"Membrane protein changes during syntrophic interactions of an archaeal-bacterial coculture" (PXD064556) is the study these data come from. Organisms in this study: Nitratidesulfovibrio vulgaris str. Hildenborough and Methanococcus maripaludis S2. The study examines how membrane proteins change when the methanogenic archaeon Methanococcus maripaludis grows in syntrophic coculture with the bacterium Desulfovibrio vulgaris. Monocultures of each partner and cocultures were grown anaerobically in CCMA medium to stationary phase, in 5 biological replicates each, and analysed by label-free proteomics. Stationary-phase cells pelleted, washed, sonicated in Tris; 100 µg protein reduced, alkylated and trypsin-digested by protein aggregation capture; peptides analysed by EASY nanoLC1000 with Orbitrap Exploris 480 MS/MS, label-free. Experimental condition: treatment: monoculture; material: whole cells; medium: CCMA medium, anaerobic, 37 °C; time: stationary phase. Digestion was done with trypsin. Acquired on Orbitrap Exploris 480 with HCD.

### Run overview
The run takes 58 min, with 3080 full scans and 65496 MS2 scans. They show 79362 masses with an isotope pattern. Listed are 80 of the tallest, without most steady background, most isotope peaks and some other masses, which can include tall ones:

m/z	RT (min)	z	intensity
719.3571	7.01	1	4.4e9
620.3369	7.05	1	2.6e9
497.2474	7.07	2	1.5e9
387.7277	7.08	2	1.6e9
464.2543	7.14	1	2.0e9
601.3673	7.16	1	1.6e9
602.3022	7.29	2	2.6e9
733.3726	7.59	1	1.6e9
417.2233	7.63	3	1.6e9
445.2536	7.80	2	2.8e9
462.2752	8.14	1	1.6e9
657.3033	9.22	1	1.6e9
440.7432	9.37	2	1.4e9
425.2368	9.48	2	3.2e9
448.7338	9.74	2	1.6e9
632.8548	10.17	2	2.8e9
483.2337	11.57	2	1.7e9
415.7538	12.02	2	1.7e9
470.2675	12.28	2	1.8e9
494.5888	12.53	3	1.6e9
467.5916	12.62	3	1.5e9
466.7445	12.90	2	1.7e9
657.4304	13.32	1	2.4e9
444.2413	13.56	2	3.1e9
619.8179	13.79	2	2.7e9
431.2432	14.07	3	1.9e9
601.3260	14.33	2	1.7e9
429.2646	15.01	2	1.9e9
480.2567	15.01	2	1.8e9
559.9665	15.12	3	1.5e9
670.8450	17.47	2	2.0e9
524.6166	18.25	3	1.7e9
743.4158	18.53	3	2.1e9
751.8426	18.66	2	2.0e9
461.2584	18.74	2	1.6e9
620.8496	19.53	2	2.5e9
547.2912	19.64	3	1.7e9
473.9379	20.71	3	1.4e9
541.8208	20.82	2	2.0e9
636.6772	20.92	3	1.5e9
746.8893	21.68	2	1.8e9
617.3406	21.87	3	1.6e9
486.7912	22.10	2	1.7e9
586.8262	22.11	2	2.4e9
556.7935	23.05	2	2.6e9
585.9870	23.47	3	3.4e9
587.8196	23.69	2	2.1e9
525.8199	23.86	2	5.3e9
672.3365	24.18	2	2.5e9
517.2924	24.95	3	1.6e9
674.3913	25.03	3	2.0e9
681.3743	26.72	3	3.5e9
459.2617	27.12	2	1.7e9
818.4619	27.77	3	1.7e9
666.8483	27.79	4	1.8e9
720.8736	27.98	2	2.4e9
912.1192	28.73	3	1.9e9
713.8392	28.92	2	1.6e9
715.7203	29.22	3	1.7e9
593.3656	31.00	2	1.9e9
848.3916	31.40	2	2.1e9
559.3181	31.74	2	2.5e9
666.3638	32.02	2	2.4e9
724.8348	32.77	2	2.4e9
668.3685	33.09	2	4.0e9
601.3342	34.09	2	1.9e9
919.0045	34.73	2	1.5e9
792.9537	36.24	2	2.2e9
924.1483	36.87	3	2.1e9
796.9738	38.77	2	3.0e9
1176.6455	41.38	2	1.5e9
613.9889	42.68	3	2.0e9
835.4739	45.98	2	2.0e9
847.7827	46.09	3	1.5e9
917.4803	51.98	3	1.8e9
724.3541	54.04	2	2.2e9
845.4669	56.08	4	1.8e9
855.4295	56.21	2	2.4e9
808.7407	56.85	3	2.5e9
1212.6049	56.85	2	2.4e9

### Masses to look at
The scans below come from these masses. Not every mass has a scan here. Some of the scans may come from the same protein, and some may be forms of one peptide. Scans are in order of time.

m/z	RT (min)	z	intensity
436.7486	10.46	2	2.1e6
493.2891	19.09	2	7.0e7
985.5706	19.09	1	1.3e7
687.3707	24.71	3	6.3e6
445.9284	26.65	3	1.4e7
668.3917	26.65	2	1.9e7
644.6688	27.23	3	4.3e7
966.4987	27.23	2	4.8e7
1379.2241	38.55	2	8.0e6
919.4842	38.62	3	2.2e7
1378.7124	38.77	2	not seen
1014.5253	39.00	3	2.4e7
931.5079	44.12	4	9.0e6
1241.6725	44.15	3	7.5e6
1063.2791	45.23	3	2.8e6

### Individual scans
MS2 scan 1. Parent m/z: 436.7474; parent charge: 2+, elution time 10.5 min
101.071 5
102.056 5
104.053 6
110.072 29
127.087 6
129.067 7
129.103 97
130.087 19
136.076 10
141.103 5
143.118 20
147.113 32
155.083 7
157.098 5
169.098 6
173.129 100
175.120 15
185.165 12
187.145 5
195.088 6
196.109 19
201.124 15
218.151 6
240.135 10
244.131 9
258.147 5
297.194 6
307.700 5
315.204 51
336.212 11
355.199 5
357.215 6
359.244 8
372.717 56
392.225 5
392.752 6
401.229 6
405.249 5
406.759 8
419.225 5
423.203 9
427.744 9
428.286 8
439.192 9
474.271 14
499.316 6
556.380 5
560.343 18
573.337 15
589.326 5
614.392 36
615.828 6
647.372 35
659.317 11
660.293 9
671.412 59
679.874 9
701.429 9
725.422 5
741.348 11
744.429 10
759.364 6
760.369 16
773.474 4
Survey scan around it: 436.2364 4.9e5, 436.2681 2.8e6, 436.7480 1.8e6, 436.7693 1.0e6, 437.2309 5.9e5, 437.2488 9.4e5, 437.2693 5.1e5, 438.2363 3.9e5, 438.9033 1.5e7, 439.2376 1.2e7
Peak assignments: {"y1 +K": 147.11, "y2 +A": 218.15, "y6": 560.34, "y7 +S": 647.37, "y8 +P": 744.43, "y8++": 372.72, "y9++ +G": 401.23, "b2 +AG": 129.07, "y1-H2O": 129.10, "y1-NH3": 130.09, "y2-NH3": 201.12, "y9-H2O++": 392.23, "a2": 101.07, "prec-H2O++": 427.74, "internal SGL-H2O": 240.14, "internal TAA": 244.13, "internal SGL": 258.15, "internal PSGL": 355.20, "internal LTAA": 357.22}
First choice: AGPSGLTAAK (99%)

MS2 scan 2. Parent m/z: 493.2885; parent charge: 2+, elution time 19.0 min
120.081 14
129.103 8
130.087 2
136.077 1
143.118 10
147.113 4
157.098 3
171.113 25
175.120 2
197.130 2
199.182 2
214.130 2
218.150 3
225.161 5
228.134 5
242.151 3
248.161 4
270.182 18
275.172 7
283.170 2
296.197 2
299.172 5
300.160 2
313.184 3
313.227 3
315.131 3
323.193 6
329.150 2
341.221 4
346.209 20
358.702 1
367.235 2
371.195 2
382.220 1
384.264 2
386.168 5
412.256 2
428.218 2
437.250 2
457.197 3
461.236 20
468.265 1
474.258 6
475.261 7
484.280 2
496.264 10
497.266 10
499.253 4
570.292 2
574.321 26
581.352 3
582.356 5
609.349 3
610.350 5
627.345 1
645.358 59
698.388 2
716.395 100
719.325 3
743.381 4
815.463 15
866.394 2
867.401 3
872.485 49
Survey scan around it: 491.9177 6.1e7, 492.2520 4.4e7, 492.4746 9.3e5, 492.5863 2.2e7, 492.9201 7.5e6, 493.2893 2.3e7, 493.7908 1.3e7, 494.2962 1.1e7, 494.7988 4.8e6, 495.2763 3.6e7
Peak assignments: {"y1 +K": 147.11, "y2 +A": 218.15, "y3 +G": 275.17, "y4 +A": 346.21, "y5 +D": 461.24, "y6 +I": 574.32, "y7 +A": 645.36, "y8 +A": 716.40, "y8++": 358.70, "y9 +V": 815.46, "y10 +G": 872.49, "b2 +LG": 171.11, "b3 +V": 270.18, "b4 +A": 341.22, "b5 +A": 412.26, "y1-H2O": 129.10, "y1-NH3": 130.09, "y7-H2O": 627.35, "y8-H2O": 698.39, "a2": 143.12, "a4": 313.23, "a5": 384.26, "prec-H2O++": 484.28, "internal GV": 157.10, "internal GVA": 228.13, "internal VAA": 242.15, "internal GVAA": 299.17, "internal DAGA": 315.13, "internal AAID": 371.20}
First choice: LGVAAIDAGAK (99%)
Another precursor seems to contribute: GRPANIFEDPETK, 3+, precursor 491.92. Ions: b2 214.13, y2 248.16, b4 382.22, y4 474.26, b5 496.26, b6 609.35

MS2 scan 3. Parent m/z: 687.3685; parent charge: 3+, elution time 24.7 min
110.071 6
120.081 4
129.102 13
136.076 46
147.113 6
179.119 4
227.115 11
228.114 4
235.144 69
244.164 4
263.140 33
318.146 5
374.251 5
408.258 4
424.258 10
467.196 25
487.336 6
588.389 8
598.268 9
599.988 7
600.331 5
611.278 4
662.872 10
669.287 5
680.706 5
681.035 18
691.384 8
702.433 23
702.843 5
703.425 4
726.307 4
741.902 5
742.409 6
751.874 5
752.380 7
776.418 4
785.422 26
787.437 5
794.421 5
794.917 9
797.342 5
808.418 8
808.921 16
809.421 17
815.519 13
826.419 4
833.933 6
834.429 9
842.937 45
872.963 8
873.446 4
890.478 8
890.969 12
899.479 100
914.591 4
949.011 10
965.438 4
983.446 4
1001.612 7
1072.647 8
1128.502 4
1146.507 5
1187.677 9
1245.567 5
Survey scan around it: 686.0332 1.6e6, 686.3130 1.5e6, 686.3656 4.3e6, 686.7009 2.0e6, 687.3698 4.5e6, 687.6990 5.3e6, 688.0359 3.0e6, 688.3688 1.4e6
Peak assignments: {"y1 +K": 147.11, "y3 +AR": 374.25, "y4 +L": 487.34, "y5 +T": 588.39, "y6 +N": 702.43, "y7 +I": 815.52, "y7++": 408.26, "y9 +SV": 1001.61, "y10 +A": 1072.65, "y11 +D": 1187.68, "y12++ +H": 662.87, "y13++ +G": 691.38, "y14++ +T": 741.90, "y15++ +S": 785.42, "y16++ +D": 842.94, "y17++ +I": 899.48, "y17+++": 599.99, "y18++ +V": 949.01, "b2 +YV": 263.14, "b11": 1146.51, "b12 +V": 1245.57, "y1-H2O": 129.10, "y3-NH3++": 179.12, "y15-H2O++": 776.42, "y16-H2O++": 833.93, "y16-NH3++": 834.43, "y17-H2O++": 890.48, "y17-NH3++": 890.97, "b11-H2O": 1128.50, "a2": 235.14, "immonium H": 110.07, "immonium Y": 136.08, "y14++ iso1": 742.41}
First choice: YVIDSTGHDASVINTLARK (99%)

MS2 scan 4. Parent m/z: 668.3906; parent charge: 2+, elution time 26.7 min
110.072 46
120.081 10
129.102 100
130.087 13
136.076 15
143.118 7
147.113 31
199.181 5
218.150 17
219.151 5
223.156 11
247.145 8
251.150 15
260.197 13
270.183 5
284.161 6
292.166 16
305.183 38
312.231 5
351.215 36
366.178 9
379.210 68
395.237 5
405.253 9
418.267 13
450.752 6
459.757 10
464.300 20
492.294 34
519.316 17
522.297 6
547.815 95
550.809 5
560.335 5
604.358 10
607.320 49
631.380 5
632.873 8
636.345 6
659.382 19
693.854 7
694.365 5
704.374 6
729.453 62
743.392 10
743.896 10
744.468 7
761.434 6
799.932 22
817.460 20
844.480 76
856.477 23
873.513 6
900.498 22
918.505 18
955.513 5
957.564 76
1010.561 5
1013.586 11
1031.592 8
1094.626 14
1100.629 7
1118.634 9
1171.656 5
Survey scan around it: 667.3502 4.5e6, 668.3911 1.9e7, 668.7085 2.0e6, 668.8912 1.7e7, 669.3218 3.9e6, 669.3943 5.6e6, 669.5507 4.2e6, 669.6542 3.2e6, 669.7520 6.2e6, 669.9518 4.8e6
Peak assignments: {"y1 +K": 147.11, "y2 +A": 218.15, "y3 +S": 305.18, "y4 +I": 418.27, "y5 +T": 519.32, "y7 +PI": 729.45, "y8 +D": 844.48, "y9 +I": 957.56, "y10 +H": 1094.63, "y10++": 547.82, "y11++ +L": 604.36, "y12++ +G": 632.87, "b4": 379.21, "b5 +I": 492.29, "b6 +D": 607.32, "b7 +P": 704.37, "b8 +I": 817.46, "b9 +T": 918.51, "b9++": 459.76, "b10 +I": 1031.59, "y1-H2O": 129.10, "y1-NH3": 130.09, "b9-H2O": 900.50, "b9-H2O++": 450.75, "b10-H2O": 1013.59, "b11-H2O++": 550.81, "b12-H2O": 1171.66, "a4": 351.22, "a5": 464.30, "prec-H2O++": 659.38, "internal LH-CO": 223.16, "internal LH": 251.15, "internal HID": 366.18, "immonium H": 110.07}
First choice: AGLHIDPITISAK (75%); AGLHIDPLTISAK (25%)

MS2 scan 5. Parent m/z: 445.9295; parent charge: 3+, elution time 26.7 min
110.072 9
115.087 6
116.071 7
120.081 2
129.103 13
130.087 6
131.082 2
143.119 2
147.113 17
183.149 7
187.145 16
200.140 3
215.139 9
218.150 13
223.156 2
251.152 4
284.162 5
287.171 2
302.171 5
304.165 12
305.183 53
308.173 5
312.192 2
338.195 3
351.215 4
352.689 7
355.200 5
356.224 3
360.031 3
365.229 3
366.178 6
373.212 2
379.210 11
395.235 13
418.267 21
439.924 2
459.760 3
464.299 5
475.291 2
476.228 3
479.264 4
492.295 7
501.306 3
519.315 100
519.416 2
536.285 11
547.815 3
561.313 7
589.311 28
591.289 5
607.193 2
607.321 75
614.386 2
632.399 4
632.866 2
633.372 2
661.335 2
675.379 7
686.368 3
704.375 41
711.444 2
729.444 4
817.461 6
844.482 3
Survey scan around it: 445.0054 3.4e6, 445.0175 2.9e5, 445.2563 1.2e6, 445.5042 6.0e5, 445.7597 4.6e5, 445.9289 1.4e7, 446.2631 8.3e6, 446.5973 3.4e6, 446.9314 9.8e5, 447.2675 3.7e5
Peak assignments: {"y1 +K": 147.11, "y2 +A": 218.15, "y3 +S": 305.18, "y4 +I": 418.27, "y5 +T": 519.32, "y6 +I": 632.40, "y7++ +P": 365.23, "y8 +D": 844.48, "y10++ +HI": 547.82, "y12++ +GL": 632.87, "b4": 379.21, "b5 +I": 492.30, "b6 +D": 607.32, "b6++": 304.17, "b7 +P": 704.38, "b7++": 352.69, "b8 +I": 817.46, "b9++ +T": 459.76, "y1-H2O": 129.10, "y1-NH3": 130.09, "y2-H2O": 200.14, "y3-H2O": 287.17, "y5-H2O": 501.31, "y6-H2O": 614.39, "y7-H2O": 711.44, "y7-H2O++": 356.22, "b6-H2O": 589.31, "b7-H2O": 686.37, "a4": 351.22, "a5": 464.30, "prec-H2O+++": 439.92, "internal IT-CO": 187.15, "internal IT": 215.14, "internal LH-CO": 223.16, "internal LH": 251.15, "internal TIS-H2O": 284.16, "internal TIS": 302.17, "internal GLH": 308.17, "internal PIT": 312.19, "internal HID": 366.18, "internal TISA": 373.21, "internal LHID": 479.26, "immonium H": 110.07, "y12++ iso1": 633.37}
First choice: AGLHIDPITISAK (75%); AGLHIDPLTISAK (25%)

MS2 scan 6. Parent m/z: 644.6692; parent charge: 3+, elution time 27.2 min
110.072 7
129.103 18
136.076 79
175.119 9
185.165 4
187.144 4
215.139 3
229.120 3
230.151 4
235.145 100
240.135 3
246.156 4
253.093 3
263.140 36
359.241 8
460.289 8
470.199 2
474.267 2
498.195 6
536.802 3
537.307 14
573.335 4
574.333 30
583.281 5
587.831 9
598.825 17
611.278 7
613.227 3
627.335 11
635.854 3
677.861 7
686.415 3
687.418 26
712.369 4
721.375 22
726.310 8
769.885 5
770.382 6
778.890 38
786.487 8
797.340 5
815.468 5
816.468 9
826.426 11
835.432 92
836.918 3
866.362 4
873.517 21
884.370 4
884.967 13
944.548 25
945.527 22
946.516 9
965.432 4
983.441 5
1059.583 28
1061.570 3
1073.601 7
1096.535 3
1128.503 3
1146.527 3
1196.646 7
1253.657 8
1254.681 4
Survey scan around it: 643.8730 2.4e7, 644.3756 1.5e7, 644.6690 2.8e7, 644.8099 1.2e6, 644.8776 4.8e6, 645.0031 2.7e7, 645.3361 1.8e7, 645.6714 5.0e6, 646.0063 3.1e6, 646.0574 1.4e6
Relative to scan 3, the neutral mass is about 128.10 Da lighter. The peaks in common include that scan's b2. Shifted by that mass: scan 3's y3 to 246.16 (y2 here), y4 to 359.24 (y3 here), y5 to 460.29 (y4 here), y6 to 574.33 (y5 here), y7 to 687.42 (y6 here).
Peak assignments: {"y1 +R": 175.12, "y2 +A": 246.16, "y3 +L": 359.24, "y4 +T": 460.29, "y5 +N": 574.33, "y6 +I": 687.42, "y7 +V": 786.49, "y8 +S": 873.52, "y9 +A": 944.55, "y10 +D": 1059.58, "y11 +H": 1196.65, "y11++": 598.83, "y12 +G": 1253.66, "y12++": 627.34, "y13++ +T": 677.86, "y14++ +S": 721.38, "y15++ +D": 778.89, "y16++ +I": 835.43, "y17++ +V": 884.97, "b2 +YV": 263.14, "y14-H2O++": 712.37, "y15-H2O++": 769.89, "y15-NH3++": 770.38, "y16-H2O++": 826.43, "b11-H2O": 1128.50, "a2": 235.15, "internal TL-CO": 187.14, "internal TL": 215.14, "internal ID": 229.12, "internal HD": 253.09, "immonium H": 110.07, "immonium Y": 136.08}
First choice: YVIDSTGHDASVINTLAR (99%)

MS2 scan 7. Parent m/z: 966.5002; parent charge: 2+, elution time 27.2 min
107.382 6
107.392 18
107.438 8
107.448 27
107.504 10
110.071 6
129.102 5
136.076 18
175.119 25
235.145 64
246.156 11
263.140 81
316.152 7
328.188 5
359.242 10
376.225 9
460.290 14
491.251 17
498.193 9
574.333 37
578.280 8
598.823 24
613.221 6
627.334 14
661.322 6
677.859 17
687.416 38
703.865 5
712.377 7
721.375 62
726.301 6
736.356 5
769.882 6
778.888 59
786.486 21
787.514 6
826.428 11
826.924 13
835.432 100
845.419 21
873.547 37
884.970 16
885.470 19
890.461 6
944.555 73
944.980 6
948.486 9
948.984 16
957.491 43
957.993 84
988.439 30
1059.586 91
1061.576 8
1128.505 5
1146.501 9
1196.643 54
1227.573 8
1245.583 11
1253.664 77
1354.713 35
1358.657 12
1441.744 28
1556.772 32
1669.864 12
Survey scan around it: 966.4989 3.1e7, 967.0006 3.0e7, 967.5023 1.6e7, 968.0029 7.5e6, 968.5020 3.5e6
Same neutral mass as scan 6, at another charge and at about the same time. The peaks in common include that scan's y11++, y12, y12++, y13++, y14++, y15++, y16++ and y17++.
Peak assignments: {"y1 +R": 175.12, "y2 +A": 246.16, "y3 +L": 359.24, "y4 +T": 460.29, "y5 +N": 574.33, "y6 +I": 687.42, "y7 +V": 786.49, "y9 +AS": 944.56, "y10 +D": 1059.59, "y11 +H": 1196.64, "y11++": 598.82, "y12 +G": 1253.66, "y12++": 627.33, "y13 +T": 1354.71, "y13++": 677.86, "y14 +S": 1441.74, "y14++": 721.38, "y15 +D": 1556.77, "y15++": 778.89, "y16 +I": 1669.86, "y16++": 835.43, "y17++ +V": 884.97, "b2 +YV": 263.14, "b3 +I": 376.23, "b4 +D": 491.25, "b5 +S": 578.28, "b7 +TG": 736.36, "b9 +HD": 988.44, "b11 +AS": 1146.50, "b12 +V": 1245.58, "b13 +I": 1358.66, "y14-H2O++": 712.38, "y15-H2O++": 769.88, "y16-H2O++": 826.43, "y16-NH3++": 826.92, "b6-H2O": 661.32, "b11-H2O": 1128.51, "b12-H2O": 1227.57, "a2": 235.15, "prec-H2O++": 957.49, "prec-NH3++": 957.99, "internal IDS": 316.15, "internal VID": 328.19, "immonium H": 110.07, "immonium Y": 136.08, "y17++ iso1": 885.47}
First choice: YVIDSTGHDASVINTLAR (99%)

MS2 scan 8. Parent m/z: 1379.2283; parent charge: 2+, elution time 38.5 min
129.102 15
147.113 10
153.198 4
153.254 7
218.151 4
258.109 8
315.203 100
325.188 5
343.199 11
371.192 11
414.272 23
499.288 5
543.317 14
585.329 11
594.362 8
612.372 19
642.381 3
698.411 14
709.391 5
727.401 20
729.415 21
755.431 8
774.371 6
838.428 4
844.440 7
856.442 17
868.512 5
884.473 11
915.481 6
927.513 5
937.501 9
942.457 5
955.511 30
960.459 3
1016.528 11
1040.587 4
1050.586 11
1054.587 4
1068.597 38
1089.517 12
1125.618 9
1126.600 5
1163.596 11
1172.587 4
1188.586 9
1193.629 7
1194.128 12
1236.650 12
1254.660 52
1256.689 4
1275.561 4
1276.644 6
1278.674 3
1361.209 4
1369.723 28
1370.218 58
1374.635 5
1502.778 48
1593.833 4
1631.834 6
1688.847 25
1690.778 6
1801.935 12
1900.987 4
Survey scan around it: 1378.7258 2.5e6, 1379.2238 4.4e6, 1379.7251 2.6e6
Peak assignments: {"y1 +K": 147.11, "y2 +A": 218.15, "y3 +P": 315.20, "y4 +V": 414.27, "y5 +E": 543.32, "y6 +V": 642.38, "y7 +S": 729.42, "y8 +D": 844.44, "y9 +A": 915.48, "y10 +T": 1016.53, "y11 +F": 1163.60, "y14 +PEL": 1502.78, "y16 +GE": 1688.85, "y17 +I": 1801.94, "y18 +V": 1900.99, "y22++": 1193.63, "y24++ +GI": 1278.67, "b3 +EAG": 258.11, "b4 +I": 371.19, "b5 +K": 499.29, "b6 +L": 612.37, "b7 +D": 727.40, "b8 +E": 856.44, "b9 +V": 955.51, "b10 +I": 1068.60, "b11 +G": 1125.62, "b12 +E": 1254.66, "b15 +PEL": 1593.83, "y1-H2O": 129.10, "b6-H2O": 594.36, "b7-H2O": 709.39, "b8-H2O": 838.43, "b9-H2O": 937.50, "b10-H2O": 1050.59, "b12-H2O": 1236.65, "a4": 343.20, "a9": 927.51, "prec-H2O++": 1369.72, "y22++ iso1": 1194.13, "prec-H2O++ iso1": 1370.22}
First choice: EAGIKLDEVIGEPELFTADSVEVPAK isolated at M+1 (99%)

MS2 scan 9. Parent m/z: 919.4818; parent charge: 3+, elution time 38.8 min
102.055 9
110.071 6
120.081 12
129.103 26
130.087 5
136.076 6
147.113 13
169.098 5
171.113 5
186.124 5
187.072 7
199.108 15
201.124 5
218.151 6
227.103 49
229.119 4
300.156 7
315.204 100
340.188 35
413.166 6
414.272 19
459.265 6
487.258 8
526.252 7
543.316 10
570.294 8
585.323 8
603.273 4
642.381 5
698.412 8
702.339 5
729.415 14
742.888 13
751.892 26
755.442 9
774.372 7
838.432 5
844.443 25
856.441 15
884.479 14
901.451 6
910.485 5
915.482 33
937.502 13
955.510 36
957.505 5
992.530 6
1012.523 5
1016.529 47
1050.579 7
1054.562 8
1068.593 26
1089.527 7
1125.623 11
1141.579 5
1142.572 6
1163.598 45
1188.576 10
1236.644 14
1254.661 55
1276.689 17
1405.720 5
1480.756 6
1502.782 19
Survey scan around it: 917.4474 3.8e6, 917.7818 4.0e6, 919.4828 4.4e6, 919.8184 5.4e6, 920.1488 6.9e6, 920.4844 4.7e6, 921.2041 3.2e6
Peak assignments: {"y1 +K": 147.11, "y2 +A": 218.15, "y3 +P": 315.20, "y4 +V": 414.27, "y5 +E": 543.32, "y6 +V": 642.38, "y7 +S": 729.42, "y8 +D": 844.44, "y9 +A": 915.48, "y10 +T": 1016.53, "y11 +F": 1163.60, "y12 +L": 1276.69, "y13 +E": 1405.72, "y14 +P": 1502.78, "y14++": 751.89, "b8": 856.44, "b9 +V": 955.51, "b10 +I": 1068.59, "b11 +G": 1125.62, "b12 +E": 1254.66, "b14 +PE": 1480.76, "y1-H2O": 129.10, "y1-NH3": 130.09, "y2-NH3": 201.12, "y14-H2O++": 742.89, "b8-H2O": 838.43, "b9-H2O": 937.50, "b10-H2O": 1050.58, "b12-H2O": 1236.64, "a1": 102.06, "internal PA": 169.10, "internal GI": 171.11, "internal GE": 187.07, "internal EP-CO": 199.11, "internal EP": 227.10, "internal LD": 229.12, "internal IGE": 300.16, "internal PEL": 340.19, "internal GEPE": 413.17, "internal PELF": 487.26, "immonium F": 120.08}
First choice: EAGIKLDEVIGEPELFTADSVEVPAK (99%)

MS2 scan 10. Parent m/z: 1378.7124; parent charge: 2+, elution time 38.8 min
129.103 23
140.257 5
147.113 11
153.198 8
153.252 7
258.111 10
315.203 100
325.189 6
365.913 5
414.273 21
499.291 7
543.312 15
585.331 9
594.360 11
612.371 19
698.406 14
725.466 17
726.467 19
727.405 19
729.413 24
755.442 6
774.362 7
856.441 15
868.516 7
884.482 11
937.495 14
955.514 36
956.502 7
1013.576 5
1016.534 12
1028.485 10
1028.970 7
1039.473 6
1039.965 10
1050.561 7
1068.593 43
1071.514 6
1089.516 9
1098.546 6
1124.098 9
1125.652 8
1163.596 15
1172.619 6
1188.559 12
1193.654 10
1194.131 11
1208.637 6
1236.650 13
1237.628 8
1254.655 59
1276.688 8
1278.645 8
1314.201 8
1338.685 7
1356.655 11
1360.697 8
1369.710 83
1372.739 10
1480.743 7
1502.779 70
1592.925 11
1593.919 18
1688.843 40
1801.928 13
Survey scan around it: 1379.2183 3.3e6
Same neutral mass as scan 9, at another charge and at about the same time. The peaks in common include that scan's y3, y4, y5, y7, y10, y11, y12 and y14.
Peak assignments: {"y1 +K": 147.11, "y3 +PA": 315.20, "y4 +V": 414.27, "y5 +E": 543.31, "y7 +SV": 729.41, "y10 +TAD": 1016.53, "y11 +F": 1163.60, "y12 +L": 1276.69, "y14 +PE": 1502.78, "y16 +GE": 1688.84, "y17 +I": 1801.93, "y25++": 1314.20, "b3 +EAG": 258.11, "b5 +IK": 499.29, "b6 +L": 612.37, "b7 +D": 727.41, "b8 +E": 856.44, "b9 +V": 955.51, "b10 +I": 1068.59, "b12 +GE": 1254.66, "b14 +PE": 1480.74, "y1-H2O": 129.10, "b6-H2O": 594.36, "b9-H2O": 937.50, "b12-H2O": 1236.65, "b12-NH3": 1237.63, "b21-H2O++": 1098.55, "prec-H2O++": 1369.71}
First choice: EAGIKLDEVIGEPELFTADSVEVPAK (90%)

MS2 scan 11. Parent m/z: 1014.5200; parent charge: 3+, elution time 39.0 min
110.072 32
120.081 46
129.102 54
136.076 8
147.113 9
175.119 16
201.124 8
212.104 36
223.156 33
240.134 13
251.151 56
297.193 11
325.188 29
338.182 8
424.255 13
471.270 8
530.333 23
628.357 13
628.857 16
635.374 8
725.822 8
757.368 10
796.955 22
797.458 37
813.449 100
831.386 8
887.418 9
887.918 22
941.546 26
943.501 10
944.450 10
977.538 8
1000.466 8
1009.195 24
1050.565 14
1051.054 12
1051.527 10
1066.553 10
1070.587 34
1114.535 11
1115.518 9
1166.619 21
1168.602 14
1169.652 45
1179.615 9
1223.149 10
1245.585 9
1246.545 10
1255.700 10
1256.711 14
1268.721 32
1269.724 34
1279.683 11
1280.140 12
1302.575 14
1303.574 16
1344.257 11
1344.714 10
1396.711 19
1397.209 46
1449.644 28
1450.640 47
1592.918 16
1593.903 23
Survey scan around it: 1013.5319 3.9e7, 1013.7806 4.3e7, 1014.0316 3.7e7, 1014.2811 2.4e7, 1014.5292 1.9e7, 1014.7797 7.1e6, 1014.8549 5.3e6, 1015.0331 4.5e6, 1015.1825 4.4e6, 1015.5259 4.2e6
Peak assignments: {"y1 +R": 175.12, "y4 +EIL": 530.33, "y7 +PAD": 813.45, "y8 +K": 941.55, "y8++": 471.27, "y9 +E": 1070.59, "y10 +V": 1169.65, "y11 +V": 1268.72, "y14 +PNI": 1592.92, "y14++": 796.96, "b2 +HL": 251.15, "b3 +S": 338.18, "b8": 757.37, "b10 +WG": 1000.47, "b14": 1302.58, "b15 +F": 1449.64, "b18++ +PNI": 887.42, "a2": 223.16, "internal LS": 201.12, "internal PN": 212.10, "internal KPA": 297.19, "internal PNI": 325.19, "internal PNIV": 424.26, "immonium H": 110.07, "immonium F": 120.08, "y14++ iso1": 797.46, "y11 iso1": 1269.72, "b14 iso1": 1303.57, "b15 iso1": 1450.64}
First choice: HLSFGGGTWGGGMGFPNIVVEKPADEILR (90%)

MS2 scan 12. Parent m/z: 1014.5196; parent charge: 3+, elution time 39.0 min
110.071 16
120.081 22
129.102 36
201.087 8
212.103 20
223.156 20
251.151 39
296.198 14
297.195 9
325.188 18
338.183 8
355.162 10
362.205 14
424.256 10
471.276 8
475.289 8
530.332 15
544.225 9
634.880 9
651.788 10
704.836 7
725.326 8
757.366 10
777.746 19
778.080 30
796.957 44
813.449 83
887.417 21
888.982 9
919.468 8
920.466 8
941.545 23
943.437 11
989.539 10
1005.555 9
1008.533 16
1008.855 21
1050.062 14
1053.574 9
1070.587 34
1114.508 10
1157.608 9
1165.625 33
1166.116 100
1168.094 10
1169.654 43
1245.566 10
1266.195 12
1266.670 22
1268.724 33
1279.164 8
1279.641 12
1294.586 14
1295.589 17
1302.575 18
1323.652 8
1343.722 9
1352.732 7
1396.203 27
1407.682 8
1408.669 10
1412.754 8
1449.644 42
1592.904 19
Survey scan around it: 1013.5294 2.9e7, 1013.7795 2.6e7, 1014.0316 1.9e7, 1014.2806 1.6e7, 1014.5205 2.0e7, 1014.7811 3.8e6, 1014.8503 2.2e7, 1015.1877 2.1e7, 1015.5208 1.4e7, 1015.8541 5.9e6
Same precursor as scan 11 and at about the same time. Shared peaks include that scan's y7, y8, y8++, y9, y10, y11, y14 and y14++.
Peak assignments: {"y4": 530.33, "y7 +PAD": 813.45, "y8 +K": 941.55, "y8++": 471.28, "y9 +E": 1070.59, "y10 +V": 1169.65, "y11 +V": 1268.72, "y14 +PNI": 1592.90, "y14++": 796.96, "y20++": 1050.06, "y27++": 1396.20, "b2 +HL": 251.15, "b3 +S": 338.18, "b8": 757.37, "b9 +W": 943.44, "b12 +GGG": 1114.51, "b14 +MG": 1302.58, "b14++": 651.79, "b15 +F": 1449.64, "b15++": 725.33, "b18++ +PNI": 887.42, "a2": 223.16, "internal PN": 212.10, "internal KPA": 297.20, "internal PNI": 325.19, "internal PNIV": 424.26, "immonium H": 110.07, "immonium F": 120.08}
First choice: HLSFGGGTWGGGMGFPNIVVEKPADEILR (99%)
Another precursor seems to contribute: AEEDVYKTGDSVLISIPEQSIAGHVAFGEGKLAYITGGK, 4+, precursor 1013.28. Ions: b2 201.09, y4 362.21, y5 475.29, b5 544.23, b12 1294.59

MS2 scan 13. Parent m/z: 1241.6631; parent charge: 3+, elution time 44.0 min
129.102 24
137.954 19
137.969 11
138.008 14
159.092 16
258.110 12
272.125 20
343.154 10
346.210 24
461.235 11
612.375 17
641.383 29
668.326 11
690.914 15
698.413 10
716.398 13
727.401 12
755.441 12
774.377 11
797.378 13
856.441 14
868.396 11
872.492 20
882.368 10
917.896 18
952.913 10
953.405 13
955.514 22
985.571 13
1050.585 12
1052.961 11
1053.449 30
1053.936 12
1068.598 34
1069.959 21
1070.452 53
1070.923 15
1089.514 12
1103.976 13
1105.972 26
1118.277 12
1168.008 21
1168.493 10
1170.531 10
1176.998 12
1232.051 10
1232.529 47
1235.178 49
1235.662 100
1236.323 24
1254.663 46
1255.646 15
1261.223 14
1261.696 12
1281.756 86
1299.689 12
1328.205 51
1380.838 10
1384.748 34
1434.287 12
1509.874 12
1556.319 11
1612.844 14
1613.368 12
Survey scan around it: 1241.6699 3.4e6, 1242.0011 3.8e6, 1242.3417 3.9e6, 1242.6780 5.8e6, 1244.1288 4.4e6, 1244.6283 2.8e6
Against scan 9, the neutral mass is about 966.54 Da heavier. The peaks in common include scan 9's b8, b9, b10 and b12. Moved by the same mass, divided by the ion's charge: scan 9's y3 to 1281.76 (y14 here), y4 to 1380.84 (y15 here), y5 to 1509.87 (y16 here), y14++ to 1235.18 (y25++ here).
Peak assignments: {"y4": 346.21, "y5 +D": 461.24, "y8 +AAI": 716.40, "y10 +GV": 872.49, "y11 +L": 985.57, "y14 +PAK": 1281.76, "y14++": 641.38, "y15 +V": 1380.84, "y15++": 690.91, "y16 +E": 1509.87, "y16++": 755.44, "y25++": 1235.18, "y26++ +E": 1299.69, "y27++ +G": 1328.21, "y28++ +I": 1384.75, "y29++ +V": 1434.29, "y31++ +DE": 1556.32, "y32++ +L": 1612.84, "b3 +EAG": 258.11, "b6 +IKL": 612.38, "b7 +D": 727.40, "b8 +E": 856.44, "b9 +V": 955.51, "b10 +I": 1068.60, "b12 +GE": 1254.66, "y1-H2O": 129.10, "b10-H2O": 1050.59, "prec-H2O+++": 1235.66}
First choice: EAGIKLDEVIGEPELFTADSVEVPAKLGVAAIDAGAK (90%)

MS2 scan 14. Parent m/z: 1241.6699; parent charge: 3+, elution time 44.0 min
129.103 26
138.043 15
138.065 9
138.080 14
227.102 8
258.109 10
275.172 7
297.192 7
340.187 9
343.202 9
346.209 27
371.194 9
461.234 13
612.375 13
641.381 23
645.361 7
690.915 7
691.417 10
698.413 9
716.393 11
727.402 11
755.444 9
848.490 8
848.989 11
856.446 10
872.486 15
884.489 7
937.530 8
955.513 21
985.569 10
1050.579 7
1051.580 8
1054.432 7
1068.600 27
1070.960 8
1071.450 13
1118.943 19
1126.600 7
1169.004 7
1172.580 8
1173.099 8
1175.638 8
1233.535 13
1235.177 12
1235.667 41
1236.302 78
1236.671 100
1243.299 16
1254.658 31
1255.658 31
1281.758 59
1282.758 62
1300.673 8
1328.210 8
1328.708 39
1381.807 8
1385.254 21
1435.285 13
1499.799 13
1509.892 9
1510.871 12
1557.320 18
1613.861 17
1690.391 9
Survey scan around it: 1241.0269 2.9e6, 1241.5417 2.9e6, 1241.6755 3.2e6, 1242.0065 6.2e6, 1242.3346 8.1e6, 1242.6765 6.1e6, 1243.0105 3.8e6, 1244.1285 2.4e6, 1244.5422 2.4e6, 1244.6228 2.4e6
The same precursor as scan 13 and at about the same time. The peaks in common include scan 13's y10, y11, y14, y14++, y15++, y16++, y25++ and y27++.
Peak assignments: {"y3 +GAK": 275.17, "y4 +A": 346.21, "y5 +D": 461.23, "y7 +AI": 645.36, "y8 +A": 716.39, "y10 +GV": 872.49, "y11 +L": 985.57, "y14 +PAK": 1281.76, "y14++": 641.38, "y15++ +V": 690.92, "y16++ +E": 755.44, "y18++ +SV": 848.49, "y25++": 1235.18, "y27++ +GE": 1328.21, "b3 +EAG": 258.11, "b4 +I": 371.19, "b6 +KL": 612.38, "b7 +D": 727.40, "b8 +E": 856.45, "b9 +V": 955.51, "b10 +I": 1068.60, "b12 +GE": 1254.66, "y1-H2O": 129.10, "b10-H2O": 1050.58, "b10-NH3": 1051.58, "prec-H2O+++": 1235.67, "internal EP": 227.10, "internal PAK": 297.19, "internal PEL": 340.19, "y15++ iso1": 691.42, "y18++ iso1": 848.99, "b12 iso1": 1255.66, "y14 iso1": 1282.76}
First choice: EAGIKLDEVIGEPELFTADSVEVPAKLGVAAIDAGAK (99%)

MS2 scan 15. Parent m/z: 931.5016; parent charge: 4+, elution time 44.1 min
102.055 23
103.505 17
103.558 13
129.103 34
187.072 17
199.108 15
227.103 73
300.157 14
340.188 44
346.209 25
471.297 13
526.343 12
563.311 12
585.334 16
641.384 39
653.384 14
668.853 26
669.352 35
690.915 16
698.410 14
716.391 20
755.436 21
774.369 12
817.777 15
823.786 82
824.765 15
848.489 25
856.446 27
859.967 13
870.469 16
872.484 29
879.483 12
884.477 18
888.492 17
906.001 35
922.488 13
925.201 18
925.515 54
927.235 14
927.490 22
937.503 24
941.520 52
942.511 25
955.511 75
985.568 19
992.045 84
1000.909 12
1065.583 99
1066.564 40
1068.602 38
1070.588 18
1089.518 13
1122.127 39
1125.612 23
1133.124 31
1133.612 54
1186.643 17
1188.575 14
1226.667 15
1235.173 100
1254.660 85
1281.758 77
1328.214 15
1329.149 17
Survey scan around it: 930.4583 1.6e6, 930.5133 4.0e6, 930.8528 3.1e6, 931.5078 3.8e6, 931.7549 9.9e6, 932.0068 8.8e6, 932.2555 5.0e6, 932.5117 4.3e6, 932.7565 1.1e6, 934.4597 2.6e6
Same neutral mass as scan 13, at another charge and at about the same time. Recurring here: scan 13's y10, y11, y14, y14++, y15++, y16++, y25++ and y27++.
Peak assignments: {"y4": 346.21, "y8": 716.39, "y10 +GV": 872.48, "y11 +L": 985.57, "y14 +PAK": 1281.76, "y14++": 641.38, "y15++ +V": 690.92, "y16++ +E": 755.44, "y18++ +SV": 848.49, "y19++ +D": 906.00, "y20++ +A": 941.52, "y21++ +T": 992.05, "y22++ +F": 1065.58, "y23++ +L": 1122.13, "y24++ +E": 1186.64, "y25++ +P": 1235.17, "y25+++": 823.79, "y27++ +GE": 1328.21, "b8": 856.45, "b9 +V": 955.51, "b10 +I": 1068.60, "b11 +G": 1125.61, "b11++": 563.31, "b12 +E": 1254.66, "y1-H2O": 129.10, "y25-NH3++": 1226.67, "b9-H2O": 937.50, "a1": 102.06, "prec-NH3++++": 927.24, "internal GE": 187.07, "internal EP-CO": 199.11, "internal EP": 227.10, "internal IGE": 300.16, "internal PEL": 340.19, "prec-NH3++++ iso1": 927.49}
First choice: EAGIKLDEVIGEPELFTADSVEVPAKLGVAAIDAGAK (99%)

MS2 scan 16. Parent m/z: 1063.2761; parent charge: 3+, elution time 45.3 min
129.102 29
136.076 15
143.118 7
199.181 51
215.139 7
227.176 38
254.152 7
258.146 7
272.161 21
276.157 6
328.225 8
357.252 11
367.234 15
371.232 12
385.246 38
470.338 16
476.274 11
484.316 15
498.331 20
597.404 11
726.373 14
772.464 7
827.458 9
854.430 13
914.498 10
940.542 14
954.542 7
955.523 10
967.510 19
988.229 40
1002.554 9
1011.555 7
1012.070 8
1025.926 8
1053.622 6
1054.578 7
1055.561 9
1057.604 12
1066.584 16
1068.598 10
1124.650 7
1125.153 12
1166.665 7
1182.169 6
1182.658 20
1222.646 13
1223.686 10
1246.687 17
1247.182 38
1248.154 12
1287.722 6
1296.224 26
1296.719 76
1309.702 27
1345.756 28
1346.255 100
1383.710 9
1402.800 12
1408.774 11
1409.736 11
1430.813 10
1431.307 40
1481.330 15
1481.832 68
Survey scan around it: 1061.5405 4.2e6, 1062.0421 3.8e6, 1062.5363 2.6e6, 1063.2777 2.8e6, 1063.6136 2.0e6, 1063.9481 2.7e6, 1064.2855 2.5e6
Peak assignments: {"y2 +EK": 276.16, "y4 +SI": 476.27, "y6 +SY": 726.37, "y7 +Q": 854.43, "y8 +I": 967.51, "y9 +V": 1066.58, "y12 +SGV": 1309.70, "y13 +V": 1408.77, "y18++": 1011.56, "y20++ +LI": 1124.65, "y21++ +D": 1182.17, "y22++ +E": 1246.69, "y23++ +V": 1296.22, "y24++ +V": 1345.76, "y26++ +GI": 1430.81, "y27++ +T": 1481.33, "b2 +IL": 227.18, "b3 +T": 328.23, "b4 +G": 385.25, "b5 +I": 498.33, "b6 +V": 597.40, "b9 +VED": 940.54, "b10 +L": 1053.62, "y1-H2O": 129.10, "y2-H2O": 258.15, "y3-H2O": 371.23, "y18-H2O++": 1002.55, "y23-NH3++": 1287.72, "b4-H2O": 367.23, "a2": 199.18, "a4": 357.25, "a5": 470.34, "prec-NH3+++": 1057.60, "internal LT": 215.14, "internal LTG-H2O": 254.15, "internal LTG": 272.16, "internal ILKE": 484.32, "immonium Y": 136.08, "y20++ iso1": 1125.15, "y22++ iso1": 1247.18, "y23++ iso1": 1296.72}
First choice: ILTGIVVEDLILKEDKVSGVVIQSYSIEK (99%)

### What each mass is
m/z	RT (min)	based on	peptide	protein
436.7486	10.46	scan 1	AGPSGLTAAK	thi4
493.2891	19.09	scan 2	LGVAAIDAGAK	thi4
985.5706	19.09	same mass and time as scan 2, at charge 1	LGVAAIDAGAK	thi4
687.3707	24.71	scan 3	YVIDSTGHDASVINTLARK	thi4
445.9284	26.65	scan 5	AGLHIDPITISAK (I or L uncertain)	thi4
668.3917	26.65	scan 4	AGLHIDPITISAK (I or L uncertain)	thi4
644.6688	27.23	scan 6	YVIDSTGHDASVINTLAR	thi4
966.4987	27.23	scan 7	YVIDSTGHDASVINTLAR	thi4
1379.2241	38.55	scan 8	EAGIKLDEVIGEPELFTADSVEVPAK isolated at M+1	thi4
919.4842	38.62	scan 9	EAGIKLDEVIGEPELFTADSVEVPAK	thi4
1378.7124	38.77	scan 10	EAGIKLDEVIGEPELFTADSVEVPAK	thi4
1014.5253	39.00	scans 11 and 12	HLSFGGGTWGGGMGFPNIVVEKPADEILR	thi4
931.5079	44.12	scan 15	EAGIKLDEVIGEPELFTADSVEVPAKLGVAAIDAGAK	thi4
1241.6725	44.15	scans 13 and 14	EAGIKLDEVIGEPELFTADSVEVPAKLGVAAIDAGAK	thi4
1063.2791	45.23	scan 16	ILTGIVVEDLILKEDKVSGVVIQSYSIEK	thi4

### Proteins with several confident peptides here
- Scans 1, 2, 3, 4, 5, 6, 7, 8, 9, 10, 11, 12, 13, 14, 15 and 16: 9 peptides of Thiamine thiazole synthase (thi4, Q6LXJ8). These scans cover residues 37-46 and 61-187 of its 262 residues.